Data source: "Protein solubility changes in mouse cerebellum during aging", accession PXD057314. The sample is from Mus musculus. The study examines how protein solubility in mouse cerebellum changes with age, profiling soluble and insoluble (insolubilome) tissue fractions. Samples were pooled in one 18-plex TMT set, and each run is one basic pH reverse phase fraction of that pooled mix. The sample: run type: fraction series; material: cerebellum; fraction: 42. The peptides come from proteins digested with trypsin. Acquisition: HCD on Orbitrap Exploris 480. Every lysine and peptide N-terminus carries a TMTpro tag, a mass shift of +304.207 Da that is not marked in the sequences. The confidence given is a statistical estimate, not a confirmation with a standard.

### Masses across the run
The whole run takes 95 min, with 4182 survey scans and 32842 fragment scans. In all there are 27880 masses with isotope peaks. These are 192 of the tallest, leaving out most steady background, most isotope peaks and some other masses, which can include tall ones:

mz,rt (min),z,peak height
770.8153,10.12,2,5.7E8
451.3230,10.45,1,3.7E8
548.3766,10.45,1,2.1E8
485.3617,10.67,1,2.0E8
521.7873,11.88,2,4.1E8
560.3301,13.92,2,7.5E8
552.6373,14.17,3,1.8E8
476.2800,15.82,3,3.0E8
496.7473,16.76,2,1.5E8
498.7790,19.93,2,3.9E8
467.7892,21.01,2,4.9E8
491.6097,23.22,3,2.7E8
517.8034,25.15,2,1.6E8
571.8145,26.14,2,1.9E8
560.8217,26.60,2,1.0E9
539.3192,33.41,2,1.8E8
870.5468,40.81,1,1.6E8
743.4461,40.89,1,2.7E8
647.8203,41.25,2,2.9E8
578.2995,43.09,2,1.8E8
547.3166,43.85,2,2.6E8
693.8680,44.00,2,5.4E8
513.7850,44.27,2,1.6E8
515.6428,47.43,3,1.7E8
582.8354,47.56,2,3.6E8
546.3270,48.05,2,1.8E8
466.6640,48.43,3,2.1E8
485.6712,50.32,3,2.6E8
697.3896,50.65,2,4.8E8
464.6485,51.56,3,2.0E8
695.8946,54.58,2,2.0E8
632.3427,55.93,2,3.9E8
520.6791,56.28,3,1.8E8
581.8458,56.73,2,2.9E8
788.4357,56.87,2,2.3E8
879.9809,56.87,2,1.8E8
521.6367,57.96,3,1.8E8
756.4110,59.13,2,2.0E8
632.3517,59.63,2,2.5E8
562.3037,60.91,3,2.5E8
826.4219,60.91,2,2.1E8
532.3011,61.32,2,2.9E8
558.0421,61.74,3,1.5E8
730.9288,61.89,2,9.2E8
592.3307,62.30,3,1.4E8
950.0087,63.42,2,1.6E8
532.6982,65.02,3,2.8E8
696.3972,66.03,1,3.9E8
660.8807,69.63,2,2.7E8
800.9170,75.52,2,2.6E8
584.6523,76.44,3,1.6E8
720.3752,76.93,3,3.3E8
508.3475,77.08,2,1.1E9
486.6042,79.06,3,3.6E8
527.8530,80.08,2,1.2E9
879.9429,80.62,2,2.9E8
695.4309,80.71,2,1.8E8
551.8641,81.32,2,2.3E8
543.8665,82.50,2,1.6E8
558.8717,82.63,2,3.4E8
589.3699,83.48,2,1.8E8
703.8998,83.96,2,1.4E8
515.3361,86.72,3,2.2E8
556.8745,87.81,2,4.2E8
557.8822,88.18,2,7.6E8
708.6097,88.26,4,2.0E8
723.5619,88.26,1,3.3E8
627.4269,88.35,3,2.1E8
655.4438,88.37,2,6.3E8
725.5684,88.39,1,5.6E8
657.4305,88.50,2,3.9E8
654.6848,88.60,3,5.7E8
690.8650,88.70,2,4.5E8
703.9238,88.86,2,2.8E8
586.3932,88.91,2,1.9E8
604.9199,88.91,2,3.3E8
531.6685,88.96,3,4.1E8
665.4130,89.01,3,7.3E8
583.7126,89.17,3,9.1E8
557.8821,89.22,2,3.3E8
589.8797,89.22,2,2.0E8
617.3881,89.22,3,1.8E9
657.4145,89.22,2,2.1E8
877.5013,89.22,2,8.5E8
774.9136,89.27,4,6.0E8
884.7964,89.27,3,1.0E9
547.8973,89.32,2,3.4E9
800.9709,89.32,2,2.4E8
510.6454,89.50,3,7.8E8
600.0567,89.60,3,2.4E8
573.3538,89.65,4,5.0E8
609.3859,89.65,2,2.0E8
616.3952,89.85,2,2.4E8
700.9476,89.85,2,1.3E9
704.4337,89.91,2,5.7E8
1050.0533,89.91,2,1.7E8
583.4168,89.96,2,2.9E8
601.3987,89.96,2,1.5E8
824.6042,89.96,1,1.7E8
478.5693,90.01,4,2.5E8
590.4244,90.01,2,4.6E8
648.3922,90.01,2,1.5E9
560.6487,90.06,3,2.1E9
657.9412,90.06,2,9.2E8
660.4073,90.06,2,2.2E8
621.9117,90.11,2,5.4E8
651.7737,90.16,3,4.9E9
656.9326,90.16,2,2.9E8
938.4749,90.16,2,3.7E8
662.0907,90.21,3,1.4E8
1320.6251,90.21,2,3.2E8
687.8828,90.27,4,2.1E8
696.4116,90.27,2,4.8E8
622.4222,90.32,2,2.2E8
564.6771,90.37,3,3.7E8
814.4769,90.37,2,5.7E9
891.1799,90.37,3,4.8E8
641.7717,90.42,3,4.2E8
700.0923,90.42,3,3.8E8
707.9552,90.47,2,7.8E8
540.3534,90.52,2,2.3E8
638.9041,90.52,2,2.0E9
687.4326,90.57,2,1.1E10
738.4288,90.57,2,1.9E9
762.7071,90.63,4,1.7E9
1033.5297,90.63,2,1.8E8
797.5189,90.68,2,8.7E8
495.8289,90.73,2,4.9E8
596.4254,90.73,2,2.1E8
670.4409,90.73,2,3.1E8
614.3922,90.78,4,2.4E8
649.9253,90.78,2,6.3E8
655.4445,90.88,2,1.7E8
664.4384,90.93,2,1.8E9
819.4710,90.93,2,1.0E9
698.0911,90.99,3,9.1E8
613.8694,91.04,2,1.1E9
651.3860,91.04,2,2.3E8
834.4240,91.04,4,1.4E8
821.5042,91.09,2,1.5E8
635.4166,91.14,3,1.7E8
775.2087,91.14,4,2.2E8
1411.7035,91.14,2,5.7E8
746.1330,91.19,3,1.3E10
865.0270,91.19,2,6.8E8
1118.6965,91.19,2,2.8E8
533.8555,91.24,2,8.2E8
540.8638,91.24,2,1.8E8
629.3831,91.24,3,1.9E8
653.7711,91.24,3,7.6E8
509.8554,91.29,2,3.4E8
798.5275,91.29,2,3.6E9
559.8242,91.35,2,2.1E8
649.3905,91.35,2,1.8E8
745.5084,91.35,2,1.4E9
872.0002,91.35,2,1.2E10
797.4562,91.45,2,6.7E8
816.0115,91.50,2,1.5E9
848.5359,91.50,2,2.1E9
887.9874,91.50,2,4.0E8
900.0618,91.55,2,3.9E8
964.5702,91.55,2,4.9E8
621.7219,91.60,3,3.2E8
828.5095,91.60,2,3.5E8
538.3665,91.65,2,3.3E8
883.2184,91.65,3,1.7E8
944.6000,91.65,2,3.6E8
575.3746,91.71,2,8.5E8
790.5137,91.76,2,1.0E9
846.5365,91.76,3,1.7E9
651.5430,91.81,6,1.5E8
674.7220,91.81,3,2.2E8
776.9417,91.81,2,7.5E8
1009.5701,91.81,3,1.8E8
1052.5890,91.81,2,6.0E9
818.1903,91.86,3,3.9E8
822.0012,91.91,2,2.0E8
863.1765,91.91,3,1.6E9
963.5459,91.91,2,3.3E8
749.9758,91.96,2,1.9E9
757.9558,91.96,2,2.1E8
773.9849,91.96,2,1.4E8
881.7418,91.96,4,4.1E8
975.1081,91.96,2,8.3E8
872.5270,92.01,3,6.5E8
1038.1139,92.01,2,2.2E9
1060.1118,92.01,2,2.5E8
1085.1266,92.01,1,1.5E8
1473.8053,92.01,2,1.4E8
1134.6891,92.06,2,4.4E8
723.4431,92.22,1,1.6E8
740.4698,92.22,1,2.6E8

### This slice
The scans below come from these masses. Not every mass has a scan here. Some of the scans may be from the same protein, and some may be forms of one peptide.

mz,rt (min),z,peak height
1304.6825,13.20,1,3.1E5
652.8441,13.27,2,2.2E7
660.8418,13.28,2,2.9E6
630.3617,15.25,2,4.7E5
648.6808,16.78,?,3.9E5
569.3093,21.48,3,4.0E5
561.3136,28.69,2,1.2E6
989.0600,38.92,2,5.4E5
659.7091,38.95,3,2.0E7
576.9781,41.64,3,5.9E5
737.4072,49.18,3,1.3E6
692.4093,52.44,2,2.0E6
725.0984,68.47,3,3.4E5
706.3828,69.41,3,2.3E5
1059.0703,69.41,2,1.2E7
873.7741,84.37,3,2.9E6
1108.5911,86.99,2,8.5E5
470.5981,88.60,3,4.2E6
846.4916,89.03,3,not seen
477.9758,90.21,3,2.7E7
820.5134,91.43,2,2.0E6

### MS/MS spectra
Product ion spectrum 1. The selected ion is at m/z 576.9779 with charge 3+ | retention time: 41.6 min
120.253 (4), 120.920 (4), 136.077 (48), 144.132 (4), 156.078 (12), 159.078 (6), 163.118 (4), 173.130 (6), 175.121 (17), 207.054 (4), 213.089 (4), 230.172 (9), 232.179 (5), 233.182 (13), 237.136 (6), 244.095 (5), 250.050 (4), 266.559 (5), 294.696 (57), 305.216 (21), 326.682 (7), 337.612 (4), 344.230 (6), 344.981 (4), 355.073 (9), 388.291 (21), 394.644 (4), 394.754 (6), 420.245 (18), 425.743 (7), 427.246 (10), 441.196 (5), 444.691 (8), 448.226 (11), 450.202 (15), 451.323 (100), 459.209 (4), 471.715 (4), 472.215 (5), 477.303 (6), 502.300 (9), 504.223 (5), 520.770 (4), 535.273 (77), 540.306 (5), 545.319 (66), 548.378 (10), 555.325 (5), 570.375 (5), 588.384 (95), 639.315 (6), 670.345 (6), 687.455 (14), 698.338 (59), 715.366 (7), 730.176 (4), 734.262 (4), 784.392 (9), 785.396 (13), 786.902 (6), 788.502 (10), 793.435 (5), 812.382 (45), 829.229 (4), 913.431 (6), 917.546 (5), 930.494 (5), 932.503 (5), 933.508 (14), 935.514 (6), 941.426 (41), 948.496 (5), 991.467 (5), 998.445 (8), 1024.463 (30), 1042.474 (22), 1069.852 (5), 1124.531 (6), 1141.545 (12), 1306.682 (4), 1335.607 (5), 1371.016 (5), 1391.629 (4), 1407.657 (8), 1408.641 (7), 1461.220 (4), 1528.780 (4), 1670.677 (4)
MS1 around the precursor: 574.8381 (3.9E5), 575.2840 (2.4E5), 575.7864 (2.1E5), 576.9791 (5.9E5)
Call: DDYNETVHK (prob. 0.99)
Peaks accounted for:
ion	m/z
imm(Y)	136.077
int(VH)	237.136
int(NE)	244.095
y2^2+	294.696
whole tag	305.216
y3^2+	344.230
y4^2+	394.754
b1	420.245
y1	451.323
b2	535.273
y2-H2O	570.375
y2	588.384
a3	670.345
y3	687.455
b3	698.338
a4	784.392
y4	788.502
b4	812.382
a5	913.431
y5	917.546
b5	941.426
b6-H2O	1024.463
b6	1042.474
b7	1141.545

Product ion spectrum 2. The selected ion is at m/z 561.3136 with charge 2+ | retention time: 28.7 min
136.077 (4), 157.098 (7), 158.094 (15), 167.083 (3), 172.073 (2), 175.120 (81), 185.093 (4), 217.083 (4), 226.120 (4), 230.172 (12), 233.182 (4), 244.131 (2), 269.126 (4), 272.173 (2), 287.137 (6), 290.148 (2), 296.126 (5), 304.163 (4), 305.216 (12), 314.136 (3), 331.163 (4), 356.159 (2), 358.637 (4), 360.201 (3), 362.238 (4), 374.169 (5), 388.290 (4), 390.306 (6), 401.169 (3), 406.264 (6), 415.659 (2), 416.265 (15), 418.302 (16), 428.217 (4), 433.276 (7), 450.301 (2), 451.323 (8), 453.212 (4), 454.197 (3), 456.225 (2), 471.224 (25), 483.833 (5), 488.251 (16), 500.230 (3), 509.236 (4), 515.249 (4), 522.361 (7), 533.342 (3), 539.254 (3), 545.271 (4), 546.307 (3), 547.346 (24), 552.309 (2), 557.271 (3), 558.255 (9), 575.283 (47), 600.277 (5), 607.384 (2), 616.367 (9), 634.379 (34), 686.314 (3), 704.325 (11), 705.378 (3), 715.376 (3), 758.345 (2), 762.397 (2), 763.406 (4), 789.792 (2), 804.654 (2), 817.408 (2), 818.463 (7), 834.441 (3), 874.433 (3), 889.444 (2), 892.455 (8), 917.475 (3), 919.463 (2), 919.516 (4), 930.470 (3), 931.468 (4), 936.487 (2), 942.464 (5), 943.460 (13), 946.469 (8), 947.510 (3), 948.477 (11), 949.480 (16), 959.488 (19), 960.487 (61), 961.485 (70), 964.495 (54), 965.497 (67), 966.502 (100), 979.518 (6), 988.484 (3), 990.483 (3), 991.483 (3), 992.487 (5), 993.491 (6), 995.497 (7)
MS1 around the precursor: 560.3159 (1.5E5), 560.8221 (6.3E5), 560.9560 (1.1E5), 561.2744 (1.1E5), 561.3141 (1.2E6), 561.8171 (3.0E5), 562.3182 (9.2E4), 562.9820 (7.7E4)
Call: LESPSER (prob. 0.95)
Peaks accounted for:
ion	m/z
y1-NH3	158.094
y1	175.120
y2-NH3	287.137
int(ESP-H2O)	296.126
y2	304.163
whole tag	305.216
int(ESP)	314.136
y3-NH3	374.169
a1	390.306
int(ESPS)	401.169
b1	418.302
y4-NH3	471.224
y4	488.251
b2	547.346
precursor-H2O^2+	552.309
y5-H2O	557.271
y5-NH3	558.255
y5	575.283
b3-H2O	616.367
b3	634.379
y6-H2O	686.314
y6	704.325
b5	818.463
a6	919.516
b6	947.510
Probable co-eluting peptide: TPSDGALR (2+, m/z 560.82): y4 416.265, b4 705.378, y7 715.376, b5 762.397

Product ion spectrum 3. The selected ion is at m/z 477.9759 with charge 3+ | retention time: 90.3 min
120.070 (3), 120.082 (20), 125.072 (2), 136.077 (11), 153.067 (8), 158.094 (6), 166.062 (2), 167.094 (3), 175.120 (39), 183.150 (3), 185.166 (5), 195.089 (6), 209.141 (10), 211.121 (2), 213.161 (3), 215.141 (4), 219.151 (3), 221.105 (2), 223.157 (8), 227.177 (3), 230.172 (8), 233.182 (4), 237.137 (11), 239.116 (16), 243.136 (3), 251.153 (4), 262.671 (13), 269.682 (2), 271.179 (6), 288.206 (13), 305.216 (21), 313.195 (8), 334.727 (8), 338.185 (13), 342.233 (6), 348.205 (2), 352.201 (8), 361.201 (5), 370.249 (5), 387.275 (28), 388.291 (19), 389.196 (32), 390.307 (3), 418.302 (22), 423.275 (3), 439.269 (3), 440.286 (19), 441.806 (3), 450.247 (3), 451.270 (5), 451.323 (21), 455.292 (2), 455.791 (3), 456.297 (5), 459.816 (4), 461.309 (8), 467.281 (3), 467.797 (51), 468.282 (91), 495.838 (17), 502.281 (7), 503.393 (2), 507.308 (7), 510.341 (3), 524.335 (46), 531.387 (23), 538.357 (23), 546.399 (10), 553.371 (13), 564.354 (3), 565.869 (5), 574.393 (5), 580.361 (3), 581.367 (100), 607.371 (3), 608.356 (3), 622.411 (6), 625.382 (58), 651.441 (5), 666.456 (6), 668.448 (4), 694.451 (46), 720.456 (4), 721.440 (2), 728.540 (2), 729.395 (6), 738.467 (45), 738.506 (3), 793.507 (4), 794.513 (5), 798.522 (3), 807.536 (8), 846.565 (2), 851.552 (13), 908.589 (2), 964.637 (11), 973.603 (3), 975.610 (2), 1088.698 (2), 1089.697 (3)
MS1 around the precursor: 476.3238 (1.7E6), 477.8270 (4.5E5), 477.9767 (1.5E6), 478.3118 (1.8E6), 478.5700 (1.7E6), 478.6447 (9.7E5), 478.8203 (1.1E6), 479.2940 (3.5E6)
Call: YIILTHVIR (prob. 0.99)
Peaks accounted for:
ion	m/z
imm(Y)	136.077
y1-NH3	158.094
y1	175.120
int(VI-CO)	185.166
int(HV-CO)	209.141
int(TH-CO)	211.121
int(VI)	213.161
int(LT)	215.141
int(TH-H2O)	221.105
int(II)	227.177
int(HV)	237.137
int(TH)	239.116
y4^2+	262.671
y2-NH3	271.179
y2	288.206
whole tag	305.216
y5^2+	313.195
int(THV)	338.185
int(LTH)	352.201
y3-NH3	370.249
y3	387.275
a1	440.286
int(LTHV)	451.270
b1	468.282
y4-NH3	507.308
y4	524.335
a2	553.371
b2	581.367
y5-H2O	607.371
y5-NH3	608.356
y5	625.382
a3	666.456
b3	694.451
y6-H2O	720.456
y6-NH3	721.440
y6	738.467
b4	807.536
y7	851.552
b5	908.589
y8	964.637

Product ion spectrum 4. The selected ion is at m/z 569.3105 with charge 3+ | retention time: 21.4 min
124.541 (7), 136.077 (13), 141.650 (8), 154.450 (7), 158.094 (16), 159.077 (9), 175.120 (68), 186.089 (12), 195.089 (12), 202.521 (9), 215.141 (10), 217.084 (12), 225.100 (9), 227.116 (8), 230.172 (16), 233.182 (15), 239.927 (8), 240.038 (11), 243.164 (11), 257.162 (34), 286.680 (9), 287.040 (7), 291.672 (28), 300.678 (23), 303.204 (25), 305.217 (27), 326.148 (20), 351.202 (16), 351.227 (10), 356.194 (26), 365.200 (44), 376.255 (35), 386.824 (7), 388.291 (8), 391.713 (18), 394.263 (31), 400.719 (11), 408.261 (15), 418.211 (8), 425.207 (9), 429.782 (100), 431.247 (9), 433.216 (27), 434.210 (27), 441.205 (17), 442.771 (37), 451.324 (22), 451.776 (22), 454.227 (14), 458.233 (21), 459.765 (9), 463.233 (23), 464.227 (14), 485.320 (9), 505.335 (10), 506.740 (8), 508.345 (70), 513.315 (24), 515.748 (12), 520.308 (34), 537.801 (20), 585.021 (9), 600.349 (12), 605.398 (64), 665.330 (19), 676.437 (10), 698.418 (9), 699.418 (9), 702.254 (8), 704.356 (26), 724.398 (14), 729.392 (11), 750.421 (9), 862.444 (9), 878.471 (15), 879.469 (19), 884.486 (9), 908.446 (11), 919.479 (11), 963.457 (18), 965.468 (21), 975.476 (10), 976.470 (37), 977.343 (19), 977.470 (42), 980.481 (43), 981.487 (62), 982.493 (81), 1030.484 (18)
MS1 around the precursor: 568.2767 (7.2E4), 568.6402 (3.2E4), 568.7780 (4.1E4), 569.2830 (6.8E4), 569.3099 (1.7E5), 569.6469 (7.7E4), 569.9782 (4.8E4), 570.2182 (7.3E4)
Call: AHSEADDAPGK (prob. 0.99)
Peaks accounted for:
ion	m/z
b2^2+	257.162
b3-H2O^2+	291.672
b3^2+	300.678
y3^2+	303.204
whole tag	305.217
b4-H2O^2+	356.194
b4^2+	365.200
b1	376.255
b5-H2O^2+	391.713
b5^2+	400.719
y1	451.324
b6^2+	458.233
a2	485.320
b7-H2O^2+	506.740
y2	508.345
b2	513.315
b7^2+	515.748
b3	600.349
y3	605.398
y4	676.437
b4	729.392
b7	1030.484

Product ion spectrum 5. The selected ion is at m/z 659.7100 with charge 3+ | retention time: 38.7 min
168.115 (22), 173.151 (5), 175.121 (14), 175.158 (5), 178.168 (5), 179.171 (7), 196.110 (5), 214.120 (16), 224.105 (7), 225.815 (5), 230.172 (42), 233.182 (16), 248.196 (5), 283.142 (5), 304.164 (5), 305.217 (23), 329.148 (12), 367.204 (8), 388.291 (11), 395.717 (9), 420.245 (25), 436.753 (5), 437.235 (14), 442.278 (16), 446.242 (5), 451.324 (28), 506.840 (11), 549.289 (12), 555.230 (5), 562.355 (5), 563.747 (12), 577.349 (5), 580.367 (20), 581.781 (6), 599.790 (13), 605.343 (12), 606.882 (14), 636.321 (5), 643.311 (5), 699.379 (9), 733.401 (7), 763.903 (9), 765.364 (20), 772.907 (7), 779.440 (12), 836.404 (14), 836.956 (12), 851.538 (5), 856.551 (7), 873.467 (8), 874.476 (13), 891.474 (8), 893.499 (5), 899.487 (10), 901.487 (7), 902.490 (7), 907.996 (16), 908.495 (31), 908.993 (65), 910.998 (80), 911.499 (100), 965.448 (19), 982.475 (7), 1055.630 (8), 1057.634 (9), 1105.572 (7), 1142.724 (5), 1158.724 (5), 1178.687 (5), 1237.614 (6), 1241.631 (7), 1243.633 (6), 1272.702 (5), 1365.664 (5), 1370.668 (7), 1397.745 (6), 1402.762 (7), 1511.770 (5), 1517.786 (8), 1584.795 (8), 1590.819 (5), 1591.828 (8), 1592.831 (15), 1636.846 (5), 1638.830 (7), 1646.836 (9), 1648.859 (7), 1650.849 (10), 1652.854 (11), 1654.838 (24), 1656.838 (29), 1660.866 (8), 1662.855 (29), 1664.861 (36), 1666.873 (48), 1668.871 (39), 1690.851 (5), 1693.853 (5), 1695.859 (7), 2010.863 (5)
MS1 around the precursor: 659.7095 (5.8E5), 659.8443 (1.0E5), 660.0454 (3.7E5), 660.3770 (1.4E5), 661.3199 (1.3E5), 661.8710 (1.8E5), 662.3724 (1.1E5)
Call: DESEAEKEK (prob. 0.99)
Peaks accounted for:
ion	m/z
whole tag	305.217
b1	420.245
y1	451.324
y3^2+	506.840
b2	549.289
y2-H2O	562.355
y2	580.367
y5^2+	606.882
b3	636.321
b7^2+	699.379
b8^2+	763.903
b4	765.364
y8^2+	779.440
b5	836.404
b6	965.448
b7	1397.745

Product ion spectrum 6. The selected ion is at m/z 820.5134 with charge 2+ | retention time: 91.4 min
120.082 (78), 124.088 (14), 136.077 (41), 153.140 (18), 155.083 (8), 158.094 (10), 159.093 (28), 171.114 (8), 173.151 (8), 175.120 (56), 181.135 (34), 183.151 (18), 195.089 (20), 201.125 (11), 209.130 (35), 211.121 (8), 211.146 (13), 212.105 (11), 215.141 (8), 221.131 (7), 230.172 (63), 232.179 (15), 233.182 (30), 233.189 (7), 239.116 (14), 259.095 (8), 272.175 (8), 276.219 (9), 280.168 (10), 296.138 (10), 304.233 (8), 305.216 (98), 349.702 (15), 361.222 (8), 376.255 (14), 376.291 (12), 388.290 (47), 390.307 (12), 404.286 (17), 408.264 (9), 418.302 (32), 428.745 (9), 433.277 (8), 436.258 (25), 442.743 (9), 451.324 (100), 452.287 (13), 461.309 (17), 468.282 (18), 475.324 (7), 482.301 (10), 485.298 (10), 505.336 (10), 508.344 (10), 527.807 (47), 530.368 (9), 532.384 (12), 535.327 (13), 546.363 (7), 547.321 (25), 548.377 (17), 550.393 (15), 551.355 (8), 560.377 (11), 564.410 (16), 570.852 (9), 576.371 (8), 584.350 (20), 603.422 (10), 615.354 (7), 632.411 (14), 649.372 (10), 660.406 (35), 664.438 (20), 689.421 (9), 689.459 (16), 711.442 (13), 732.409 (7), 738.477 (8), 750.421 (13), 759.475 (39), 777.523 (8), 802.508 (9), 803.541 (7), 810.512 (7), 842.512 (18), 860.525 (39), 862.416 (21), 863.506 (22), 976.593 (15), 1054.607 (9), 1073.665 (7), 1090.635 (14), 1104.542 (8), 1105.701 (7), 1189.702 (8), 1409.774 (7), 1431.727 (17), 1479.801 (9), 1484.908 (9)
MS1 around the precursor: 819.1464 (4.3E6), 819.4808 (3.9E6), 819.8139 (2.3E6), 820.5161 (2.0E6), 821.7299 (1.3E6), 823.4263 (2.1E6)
Call: MVNTLLNVK (prob. 0.99)
Peaks accounted for:
ion	m/z
whole tag	305.216
a1	408.264
b1	436.258
y1	451.324
y2-H2O	532.384
b2	535.327
y2	550.393
b3	649.372
y3	664.438
b4-H2O	732.409
b4	750.421
y4	777.523
b5	863.506
b6	976.593
b7	1090.635
y7	1105.701
b8	1189.702

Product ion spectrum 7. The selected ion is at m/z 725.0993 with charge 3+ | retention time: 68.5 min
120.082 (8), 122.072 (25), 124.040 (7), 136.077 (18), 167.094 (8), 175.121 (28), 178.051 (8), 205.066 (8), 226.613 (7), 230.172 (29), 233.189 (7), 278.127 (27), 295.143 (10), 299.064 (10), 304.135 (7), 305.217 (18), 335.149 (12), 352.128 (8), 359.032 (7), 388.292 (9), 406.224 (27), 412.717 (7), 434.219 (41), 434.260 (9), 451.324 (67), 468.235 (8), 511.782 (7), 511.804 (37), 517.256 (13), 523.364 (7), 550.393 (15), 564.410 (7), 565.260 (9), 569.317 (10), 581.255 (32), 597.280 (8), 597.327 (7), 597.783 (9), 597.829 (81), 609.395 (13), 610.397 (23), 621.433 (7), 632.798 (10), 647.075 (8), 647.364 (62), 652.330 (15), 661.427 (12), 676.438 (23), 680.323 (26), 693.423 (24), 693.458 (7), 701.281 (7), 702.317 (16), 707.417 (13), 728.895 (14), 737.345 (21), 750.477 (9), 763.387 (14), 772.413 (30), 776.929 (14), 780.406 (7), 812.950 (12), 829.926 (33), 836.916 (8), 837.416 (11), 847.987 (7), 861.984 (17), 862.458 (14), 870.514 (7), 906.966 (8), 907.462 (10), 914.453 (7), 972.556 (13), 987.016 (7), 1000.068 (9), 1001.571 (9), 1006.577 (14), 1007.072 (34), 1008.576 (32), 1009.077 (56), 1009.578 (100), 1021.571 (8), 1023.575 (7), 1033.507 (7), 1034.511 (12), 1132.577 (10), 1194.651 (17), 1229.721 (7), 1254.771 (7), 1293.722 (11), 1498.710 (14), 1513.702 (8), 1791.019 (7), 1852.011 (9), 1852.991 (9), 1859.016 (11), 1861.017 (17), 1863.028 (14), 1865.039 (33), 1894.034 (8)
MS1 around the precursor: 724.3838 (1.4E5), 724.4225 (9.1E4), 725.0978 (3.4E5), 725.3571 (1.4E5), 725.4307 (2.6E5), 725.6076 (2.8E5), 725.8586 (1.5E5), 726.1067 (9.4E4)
Call: EEEAVKEEAVK (prob. 0.90)
Peaks accounted for:
ion	m/z
whole tag	305.217
b1	434.260
y1	451.324
y2	550.393
y3	621.433
y4	750.477
b4	763.387
b8^2+	776.929
b10^2+	861.984
b5	862.458
y10^2+	870.514

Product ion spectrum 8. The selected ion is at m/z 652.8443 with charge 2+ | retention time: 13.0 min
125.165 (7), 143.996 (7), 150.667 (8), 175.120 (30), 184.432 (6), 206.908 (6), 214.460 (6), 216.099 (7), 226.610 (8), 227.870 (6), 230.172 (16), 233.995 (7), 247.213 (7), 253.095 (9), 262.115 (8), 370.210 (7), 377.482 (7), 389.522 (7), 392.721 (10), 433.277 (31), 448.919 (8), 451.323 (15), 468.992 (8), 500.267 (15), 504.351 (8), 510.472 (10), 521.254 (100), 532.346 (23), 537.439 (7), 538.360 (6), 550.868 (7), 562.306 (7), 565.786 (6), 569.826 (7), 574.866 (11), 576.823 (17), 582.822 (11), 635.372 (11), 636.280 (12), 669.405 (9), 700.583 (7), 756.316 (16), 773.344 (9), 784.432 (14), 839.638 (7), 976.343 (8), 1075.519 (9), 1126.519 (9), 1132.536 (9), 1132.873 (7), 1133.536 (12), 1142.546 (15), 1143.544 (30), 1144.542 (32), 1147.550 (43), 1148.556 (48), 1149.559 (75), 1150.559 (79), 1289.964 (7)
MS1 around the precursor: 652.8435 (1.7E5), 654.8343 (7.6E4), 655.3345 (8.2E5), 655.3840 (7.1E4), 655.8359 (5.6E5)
Call: QVHDTNMR (prob. 0.99)
Peaks accounted for:
ion	m/z
y1	175.120
b4^2+	392.721
b1	433.277
b6^2+	500.267
a2	504.351
y4	521.254
b2	532.346
b7^2+	565.786
y5	636.280
b3	669.405
y6-NH3	756.316
y6	773.344
b4	784.432

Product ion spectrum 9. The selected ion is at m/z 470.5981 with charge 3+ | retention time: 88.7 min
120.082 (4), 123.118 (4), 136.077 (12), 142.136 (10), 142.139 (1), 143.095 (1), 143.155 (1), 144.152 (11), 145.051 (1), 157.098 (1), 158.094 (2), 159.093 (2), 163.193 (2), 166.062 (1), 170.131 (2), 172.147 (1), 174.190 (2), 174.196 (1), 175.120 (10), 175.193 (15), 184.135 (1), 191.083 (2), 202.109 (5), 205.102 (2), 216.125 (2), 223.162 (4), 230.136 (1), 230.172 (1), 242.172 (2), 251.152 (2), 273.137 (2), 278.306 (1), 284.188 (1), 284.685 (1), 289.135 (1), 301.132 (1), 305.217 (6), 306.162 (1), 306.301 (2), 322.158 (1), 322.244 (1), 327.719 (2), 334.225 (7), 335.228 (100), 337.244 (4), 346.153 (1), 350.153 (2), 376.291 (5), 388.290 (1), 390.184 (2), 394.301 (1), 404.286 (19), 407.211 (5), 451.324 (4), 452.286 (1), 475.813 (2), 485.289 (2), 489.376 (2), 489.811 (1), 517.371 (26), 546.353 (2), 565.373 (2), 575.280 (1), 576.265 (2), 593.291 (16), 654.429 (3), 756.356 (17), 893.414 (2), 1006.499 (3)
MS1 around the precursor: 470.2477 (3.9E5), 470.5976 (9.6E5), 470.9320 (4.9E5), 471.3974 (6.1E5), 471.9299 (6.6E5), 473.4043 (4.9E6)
Call: VLHYWTMR (prob. 0.99)
Peaks accounted for:
ion	m/z
imm(Y)	136.077
y1-NH3	158.094
imm(W)	159.093
y1	175.120
y2-NH3	289.135
whole tag	305.217
y2	306.162
b3^2+	327.719
a1	376.291
y3-NH3	390.184
b1	404.286
y3	407.211
a2	489.376
b2	517.371
y4-H2O	575.280
y4-NH3	576.265
y4	593.291
b3	654.429
y5	756.356
y6	893.414
y7	1006.499

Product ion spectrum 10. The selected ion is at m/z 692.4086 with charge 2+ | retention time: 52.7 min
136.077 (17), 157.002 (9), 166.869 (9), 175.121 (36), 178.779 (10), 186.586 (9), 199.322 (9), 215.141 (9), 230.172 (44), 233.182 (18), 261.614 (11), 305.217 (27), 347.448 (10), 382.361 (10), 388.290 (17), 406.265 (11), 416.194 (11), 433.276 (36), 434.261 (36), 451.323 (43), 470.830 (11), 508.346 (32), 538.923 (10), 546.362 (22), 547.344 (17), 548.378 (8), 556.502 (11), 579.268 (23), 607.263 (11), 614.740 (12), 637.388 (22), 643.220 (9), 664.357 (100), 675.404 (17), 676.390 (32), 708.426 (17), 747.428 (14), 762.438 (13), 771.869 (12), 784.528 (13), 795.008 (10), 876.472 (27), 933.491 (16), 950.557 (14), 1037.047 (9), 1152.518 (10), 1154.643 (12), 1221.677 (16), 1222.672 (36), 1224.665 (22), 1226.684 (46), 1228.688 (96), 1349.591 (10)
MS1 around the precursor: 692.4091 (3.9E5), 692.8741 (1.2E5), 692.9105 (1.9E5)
Call: ELEAEGK (prob. 0.99)
Peaks accounted for:
ion	m/z
whole tag	305.217
a1	406.265
b1	434.261
y1	451.323
y2	508.346
b2	547.344
y3	637.388
b3	676.390
y4	708.426
b4	747.428
b5	876.472
b6	933.491
y6	950.557

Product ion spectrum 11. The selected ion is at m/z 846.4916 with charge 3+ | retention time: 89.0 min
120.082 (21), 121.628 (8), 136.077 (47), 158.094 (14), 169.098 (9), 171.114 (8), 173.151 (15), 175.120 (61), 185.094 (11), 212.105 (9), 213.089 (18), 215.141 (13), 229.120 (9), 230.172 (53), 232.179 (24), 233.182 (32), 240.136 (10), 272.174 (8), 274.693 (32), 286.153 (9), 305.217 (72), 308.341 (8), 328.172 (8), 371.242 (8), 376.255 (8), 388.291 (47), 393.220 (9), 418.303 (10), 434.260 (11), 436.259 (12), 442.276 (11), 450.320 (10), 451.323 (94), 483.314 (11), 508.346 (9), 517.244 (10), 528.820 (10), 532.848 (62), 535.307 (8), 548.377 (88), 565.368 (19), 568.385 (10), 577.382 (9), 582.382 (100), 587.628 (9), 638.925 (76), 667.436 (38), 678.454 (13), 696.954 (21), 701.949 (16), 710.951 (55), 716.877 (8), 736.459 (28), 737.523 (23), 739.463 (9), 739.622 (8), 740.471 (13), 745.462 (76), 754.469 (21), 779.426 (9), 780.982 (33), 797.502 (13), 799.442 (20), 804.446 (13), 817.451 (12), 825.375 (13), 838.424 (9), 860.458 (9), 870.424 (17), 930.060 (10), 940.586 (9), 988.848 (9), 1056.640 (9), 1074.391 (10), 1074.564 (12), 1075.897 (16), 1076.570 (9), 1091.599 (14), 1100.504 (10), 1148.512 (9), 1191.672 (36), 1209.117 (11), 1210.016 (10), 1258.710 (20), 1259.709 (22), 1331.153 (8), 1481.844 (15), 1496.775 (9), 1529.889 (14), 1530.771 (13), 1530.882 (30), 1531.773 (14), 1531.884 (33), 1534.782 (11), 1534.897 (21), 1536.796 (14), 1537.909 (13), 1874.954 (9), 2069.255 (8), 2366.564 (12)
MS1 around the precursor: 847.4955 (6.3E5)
Call: MMGKPQTSGAYVLNK (prob. 0.90)
Peaks accounted for:
ion	m/z
imm(Y)	136.077
whole tag	305.217
b1	436.259
y1	451.323
b4^2+	528.820
y2	565.368
y3	678.454
b10^2+	799.442
y5	940.586
b4	1056.640
y11	1481.844

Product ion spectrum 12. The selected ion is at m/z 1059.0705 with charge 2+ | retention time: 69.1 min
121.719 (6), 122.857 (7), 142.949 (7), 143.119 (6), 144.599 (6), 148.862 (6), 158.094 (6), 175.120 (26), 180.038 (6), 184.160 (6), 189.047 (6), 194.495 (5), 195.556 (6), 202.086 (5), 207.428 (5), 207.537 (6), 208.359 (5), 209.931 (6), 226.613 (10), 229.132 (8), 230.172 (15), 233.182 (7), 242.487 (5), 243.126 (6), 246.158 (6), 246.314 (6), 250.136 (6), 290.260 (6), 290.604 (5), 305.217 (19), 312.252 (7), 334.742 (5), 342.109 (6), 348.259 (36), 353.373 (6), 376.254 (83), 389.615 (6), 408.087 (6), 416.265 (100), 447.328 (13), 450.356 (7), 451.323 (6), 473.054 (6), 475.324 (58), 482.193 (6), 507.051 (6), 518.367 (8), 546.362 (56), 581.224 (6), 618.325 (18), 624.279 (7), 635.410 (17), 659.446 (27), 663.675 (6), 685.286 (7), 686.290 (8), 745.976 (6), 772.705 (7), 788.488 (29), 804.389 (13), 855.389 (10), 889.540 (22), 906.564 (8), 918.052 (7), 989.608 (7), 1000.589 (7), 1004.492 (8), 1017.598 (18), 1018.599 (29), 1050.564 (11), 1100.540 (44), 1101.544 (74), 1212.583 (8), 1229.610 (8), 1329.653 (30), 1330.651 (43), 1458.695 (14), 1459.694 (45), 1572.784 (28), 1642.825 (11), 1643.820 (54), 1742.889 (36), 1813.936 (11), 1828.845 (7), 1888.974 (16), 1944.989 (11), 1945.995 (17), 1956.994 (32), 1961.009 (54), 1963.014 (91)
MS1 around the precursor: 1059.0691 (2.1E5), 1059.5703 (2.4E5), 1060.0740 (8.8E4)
Call: AVAIETQPAQGESDAVAR (prob. 0.99)
Peaks accounted for:
ion	m/z
y1-NH3	158.094
y1	175.120
y2-NH3	229.132
y2	246.158
whole tag	305.217
a1	348.259
b1	376.254
y4	416.265
a2	447.328
b2	475.324
a3	518.367
b3	546.362
y6	618.325
b4	659.446
b5	788.488
y8	804.389
b6	889.540
a7	989.608
b7	1017.598
precursor-NH3^2+	1050.564
y11	1100.540
y13	1329.653
y13 M+1	1330.651
y14	1458.695
y16	1642.825

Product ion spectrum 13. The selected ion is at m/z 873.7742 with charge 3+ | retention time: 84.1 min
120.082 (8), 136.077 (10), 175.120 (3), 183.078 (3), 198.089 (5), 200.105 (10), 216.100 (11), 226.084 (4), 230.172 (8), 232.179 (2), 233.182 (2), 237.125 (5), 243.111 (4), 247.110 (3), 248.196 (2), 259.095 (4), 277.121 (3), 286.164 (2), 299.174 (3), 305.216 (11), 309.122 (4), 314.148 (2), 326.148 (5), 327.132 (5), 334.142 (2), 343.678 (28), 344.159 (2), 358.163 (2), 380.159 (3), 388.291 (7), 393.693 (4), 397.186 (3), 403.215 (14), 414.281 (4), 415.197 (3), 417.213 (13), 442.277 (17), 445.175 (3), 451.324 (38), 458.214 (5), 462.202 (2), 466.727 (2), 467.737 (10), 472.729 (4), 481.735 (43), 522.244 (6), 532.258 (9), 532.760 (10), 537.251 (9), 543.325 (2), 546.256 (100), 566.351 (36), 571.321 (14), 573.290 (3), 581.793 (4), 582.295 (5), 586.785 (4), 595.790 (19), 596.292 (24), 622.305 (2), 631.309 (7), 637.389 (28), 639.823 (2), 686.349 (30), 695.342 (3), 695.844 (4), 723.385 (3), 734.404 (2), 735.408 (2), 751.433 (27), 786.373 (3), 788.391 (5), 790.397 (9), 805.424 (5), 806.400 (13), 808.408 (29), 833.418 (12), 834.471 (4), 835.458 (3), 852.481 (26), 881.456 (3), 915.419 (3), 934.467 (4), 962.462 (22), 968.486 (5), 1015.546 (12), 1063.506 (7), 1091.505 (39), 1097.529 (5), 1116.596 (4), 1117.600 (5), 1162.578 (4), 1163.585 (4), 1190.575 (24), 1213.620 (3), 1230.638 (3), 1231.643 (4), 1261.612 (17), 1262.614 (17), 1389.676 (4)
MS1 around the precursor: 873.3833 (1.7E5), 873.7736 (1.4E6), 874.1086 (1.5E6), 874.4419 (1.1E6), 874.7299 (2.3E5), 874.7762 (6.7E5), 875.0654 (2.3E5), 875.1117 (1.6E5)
Call: HEDFEEVAQNTYTNADK (prob. 0.99)
Peaks accounted for:
ion	m/z
imm(F)	120.082
imm(Y)	136.077
int(NT-H2O)	198.089
int(AQ)	200.105
int(NT)	216.100
int(QN)	243.111
int(EE)	259.095
int(FE)	277.121
b2^2+	286.164
int(VAQ)	299.174
whole tag	305.216
int(AQN)	314.148
int(QNT-H2O)	326.148
b3^2+	343.678
int(QNT)	344.159
int(EEV)	358.163
a1	414.281
int(AQNT)	415.197
b4^2+	417.213
b1	442.277
y1	451.324
b5-H2O^2+	472.729
b5^2+	481.735
b6-H2O^2+	537.251
a2	543.325
b6^2+	546.256
y2	566.351
b2	571.321
b7-H2O^2+	586.785
b7^2+	595.790
b7^2+ M+1	596.292
b8-H2O^2+	622.305
b8^2+	631.309
y3	637.389
b3	686.349
b9^2+	695.342
b9^2+ M+1	695.844
y4-NH3	734.404
y4	751.433
a4	805.424
b4	833.418
y5-H2O	834.471
y5-NH3	835.458
y5	852.481
a5	934.467
b5	962.462
y6	1015.546
a6	1063.506
b6	1091.505
y7	1116.596
y7 M+1	1117.600
a7	1162.578
a7 M+1	1163.585
b7	1190.575
y8-NH3	1213.620
y8	1230.638
y8 M+1	1231.643
b8	1261.612
b8 M+1	1262.614
b9	1389.676

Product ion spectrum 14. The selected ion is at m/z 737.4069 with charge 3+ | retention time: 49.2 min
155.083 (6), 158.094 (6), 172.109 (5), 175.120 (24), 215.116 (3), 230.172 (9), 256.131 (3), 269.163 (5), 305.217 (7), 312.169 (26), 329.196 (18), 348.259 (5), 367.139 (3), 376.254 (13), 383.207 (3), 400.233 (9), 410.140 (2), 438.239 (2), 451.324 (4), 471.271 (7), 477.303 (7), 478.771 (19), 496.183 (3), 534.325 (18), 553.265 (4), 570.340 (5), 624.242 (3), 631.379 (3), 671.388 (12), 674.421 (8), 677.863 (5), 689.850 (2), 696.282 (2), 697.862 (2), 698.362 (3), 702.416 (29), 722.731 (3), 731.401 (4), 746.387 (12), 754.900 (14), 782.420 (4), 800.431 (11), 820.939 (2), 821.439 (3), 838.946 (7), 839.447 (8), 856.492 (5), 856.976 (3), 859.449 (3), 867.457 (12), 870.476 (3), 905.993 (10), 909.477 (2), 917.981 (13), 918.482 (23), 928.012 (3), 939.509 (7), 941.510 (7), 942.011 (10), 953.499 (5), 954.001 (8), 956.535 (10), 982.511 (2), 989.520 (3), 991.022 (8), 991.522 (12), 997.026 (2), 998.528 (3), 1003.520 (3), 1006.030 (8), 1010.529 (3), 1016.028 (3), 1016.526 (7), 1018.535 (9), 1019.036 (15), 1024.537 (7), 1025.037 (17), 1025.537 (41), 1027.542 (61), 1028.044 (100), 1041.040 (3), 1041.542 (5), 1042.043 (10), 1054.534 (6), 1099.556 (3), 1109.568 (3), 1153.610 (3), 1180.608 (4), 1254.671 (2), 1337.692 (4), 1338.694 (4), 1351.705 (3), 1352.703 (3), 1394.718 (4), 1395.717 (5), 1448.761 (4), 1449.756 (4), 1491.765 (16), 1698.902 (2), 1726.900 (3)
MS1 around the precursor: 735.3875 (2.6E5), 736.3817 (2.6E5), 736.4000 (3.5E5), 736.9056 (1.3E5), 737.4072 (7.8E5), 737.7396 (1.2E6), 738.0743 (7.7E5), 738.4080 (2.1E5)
Call: ATGPAPGPSVDRETVAAPGR (prob. 0.99)
Peaks accounted for:
ion	m/z
int(GP)	155.083
y1-NH3	158.094
y1	175.120
y2-NH3	215.116
int(TGP)	256.131
whole tag	305.217
y3-NH3	312.169
y3	329.196
a1	348.259
b1	376.254
y4-NH3	383.207
y4	400.233
int(PGPSV)	438.239
y5	471.271
b2	477.303
y9^2+	478.771
b3	534.325
int(PGPSVD)	553.265
y6	570.340
b4	631.379
y7	671.388
a5	674.421
y13^2+	677.863
y14-NH3^2+	697.862
y14-NH3^2+ M+1	698.362
b5	702.416
precursor-H2O^3+	731.401
y15-NH3^2+	746.387
y15^2+	754.900
y8-H2O	782.420
y8	800.431
b14^2+	820.939
b14^2+ M+1	821.439
y17^2+	838.946
y17^2+ M+1	839.447
b7	856.492
y18^2+	867.457
b15^2+	870.476
b16^2+	905.993
y19^2+	917.981
y19^2+ M+1	918.482
y9-NH3	939.509
b17^2+	941.510
b17^2+ M+1	942.011
y9	956.535
y10-NH3	1054.534
y11-NH3	1153.610
b11	1254.671
y13-NH3	1337.692
y13-NH3 M+1	1338.694
y14-NH3	1394.718
y14-NH3 M+1	1395.717
y15-NH3	1491.765

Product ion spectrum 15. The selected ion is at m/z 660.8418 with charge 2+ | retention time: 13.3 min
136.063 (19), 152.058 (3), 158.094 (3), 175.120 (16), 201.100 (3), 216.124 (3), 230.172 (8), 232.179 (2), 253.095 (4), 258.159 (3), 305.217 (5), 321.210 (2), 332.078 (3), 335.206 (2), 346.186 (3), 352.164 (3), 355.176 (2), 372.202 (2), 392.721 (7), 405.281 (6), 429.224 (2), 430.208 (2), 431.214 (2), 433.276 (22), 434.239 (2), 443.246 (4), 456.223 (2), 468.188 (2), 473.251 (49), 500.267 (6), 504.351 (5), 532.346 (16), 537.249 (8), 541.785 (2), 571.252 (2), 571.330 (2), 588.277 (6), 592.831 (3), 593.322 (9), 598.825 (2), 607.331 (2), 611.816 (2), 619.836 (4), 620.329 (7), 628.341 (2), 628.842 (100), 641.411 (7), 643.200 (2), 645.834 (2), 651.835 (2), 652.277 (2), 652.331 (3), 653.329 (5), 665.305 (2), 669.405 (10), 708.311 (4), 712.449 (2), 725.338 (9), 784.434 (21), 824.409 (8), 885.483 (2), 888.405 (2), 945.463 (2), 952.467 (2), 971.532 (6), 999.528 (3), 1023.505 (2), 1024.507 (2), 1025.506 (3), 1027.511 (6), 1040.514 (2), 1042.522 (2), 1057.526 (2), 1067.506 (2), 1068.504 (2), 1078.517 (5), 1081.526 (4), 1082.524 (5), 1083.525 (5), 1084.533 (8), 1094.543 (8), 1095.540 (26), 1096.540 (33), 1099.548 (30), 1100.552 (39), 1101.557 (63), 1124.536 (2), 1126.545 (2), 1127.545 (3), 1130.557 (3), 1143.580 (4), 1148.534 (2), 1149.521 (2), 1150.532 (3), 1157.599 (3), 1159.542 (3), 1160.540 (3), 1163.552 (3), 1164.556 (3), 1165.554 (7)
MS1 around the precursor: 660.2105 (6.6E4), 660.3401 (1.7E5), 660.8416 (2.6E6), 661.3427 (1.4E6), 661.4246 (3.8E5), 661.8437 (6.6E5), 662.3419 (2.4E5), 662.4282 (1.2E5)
Compared with scan 8, the neutral mass is about 16.00 Da heavier. The peaks in common include scan 8's b1, b2, b3, b4, b4^2+, b6^2+ and y1. Moved by the same mass: scan 8's y4 to 537.249, y5 to 652.277.
Call: QVHDTNM(+15.99)R (prob. 0.99)
Peaks accounted for:
ion	m/z
y1-NH3	158.094
y1	175.120
y2-CH4SO	258.159
whole tag	305.217
y3-CH4SO	372.202
b4^2+	392.721
a1	405.281
b1	433.276
b5-H2O^2+	434.239
b5^2+	443.246
y4-CH4SO	473.251
b6^2+	500.267
a2	504.351
b2	532.346
y4	537.249
y5-CH4SO	588.277
precursor-CH4SO^2+	628.842
a3	641.411
precursor-H2O^2+	651.835
y5	652.277
precursor-NH3^2+	652.331
b3	669.405
y6-CH4SO	725.338
b4	784.434
y7-CH4SO	824.409
b5	885.483
y7	888.405
a6	971.532
b6	999.528

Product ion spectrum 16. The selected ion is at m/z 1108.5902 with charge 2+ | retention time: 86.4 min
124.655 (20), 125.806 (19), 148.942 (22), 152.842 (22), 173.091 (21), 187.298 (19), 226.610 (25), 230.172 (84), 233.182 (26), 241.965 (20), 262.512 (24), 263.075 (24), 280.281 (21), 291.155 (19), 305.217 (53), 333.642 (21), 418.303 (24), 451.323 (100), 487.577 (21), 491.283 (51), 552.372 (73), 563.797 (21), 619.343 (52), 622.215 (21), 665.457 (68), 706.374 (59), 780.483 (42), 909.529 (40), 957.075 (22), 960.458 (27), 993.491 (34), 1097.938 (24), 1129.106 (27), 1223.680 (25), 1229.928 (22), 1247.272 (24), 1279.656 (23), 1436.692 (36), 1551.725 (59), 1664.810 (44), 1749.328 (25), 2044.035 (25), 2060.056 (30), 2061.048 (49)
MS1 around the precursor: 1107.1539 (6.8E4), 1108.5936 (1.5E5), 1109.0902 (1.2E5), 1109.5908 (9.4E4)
Call: GEQSTGENSLEDLTK (prob. 0.99)
Peaks accounted for:
ion	m/z
whole tag	305.217
y1	451.323
b2	491.283
y2	552.372
b3	619.343
y3	665.457
b4	706.374
y4	780.483
y5	909.529
b7	993.491
y8	1223.680
b11	1436.692
b12	1551.725
b13	1664.810

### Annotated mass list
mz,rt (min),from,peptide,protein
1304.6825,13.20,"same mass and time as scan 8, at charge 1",QVHDTNMR,Sv2a (or a close relative)
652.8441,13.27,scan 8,QVHDTNMR,Sv2a (or a close relative)
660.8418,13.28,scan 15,QVHDTNM(+15.99)R,Sv2a (or a close relative)
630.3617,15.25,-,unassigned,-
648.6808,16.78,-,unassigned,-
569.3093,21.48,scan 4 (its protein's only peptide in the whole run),AHSEADDAPGK,Eogt (rests on one peptide)
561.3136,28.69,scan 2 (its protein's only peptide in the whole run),LESPSER,Cybc1 (rests on one peptide)
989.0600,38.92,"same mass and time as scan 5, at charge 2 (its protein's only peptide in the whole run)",DESEAEKEK,Rcc2 (rests on one peptide)
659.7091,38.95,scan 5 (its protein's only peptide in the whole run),DESEAEKEK,Rcc2 (rests on one peptide)
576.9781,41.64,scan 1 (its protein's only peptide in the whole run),DDYNETVHK,Tbk1 (rests on one peptide)
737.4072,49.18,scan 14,ATGPAPGPSVDRETVAAPGR,Map6
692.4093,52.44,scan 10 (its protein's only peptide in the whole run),ELEAEGK,Maco1 (rests on one peptide)
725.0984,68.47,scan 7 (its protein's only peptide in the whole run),EEEAVKEEAVK,Ccar2 (rests on one peptide)
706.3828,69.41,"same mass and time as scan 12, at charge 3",AVAIETQPAQGESDAVAR,Map6
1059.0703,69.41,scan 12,AVAIETQPAQGESDAVAR,Map6
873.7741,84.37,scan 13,HEDFEEVAQNTYTNADK,Trio
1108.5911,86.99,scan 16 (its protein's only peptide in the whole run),GEQSTGENSLEDLTK,Asap1 (rests on one peptide)
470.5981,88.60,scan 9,VLHYWTMR,Trio
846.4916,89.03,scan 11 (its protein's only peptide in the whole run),MMGKPQTSGAYVLNK,Rbm27 (rests on one peptide)
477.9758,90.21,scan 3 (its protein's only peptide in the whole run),YIILTHVIR,Elmo1 (rests on one peptide)
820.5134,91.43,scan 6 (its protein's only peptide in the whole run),MVNTLLNVK,Dtd2 (rests on one peptide)

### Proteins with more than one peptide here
- Scans 9 and 13: 2 peptides of Triple functional domain protein (Trio, Q0KL02). These scans cover residues 610-626 and 1123-1130 of its 3102 residues.
- Scans 12 and 14: 2 peptides of Microtubule-associated protein 6 (Map6, Q7TSJ2). These scans cover residues 60-97 of its 906 residues.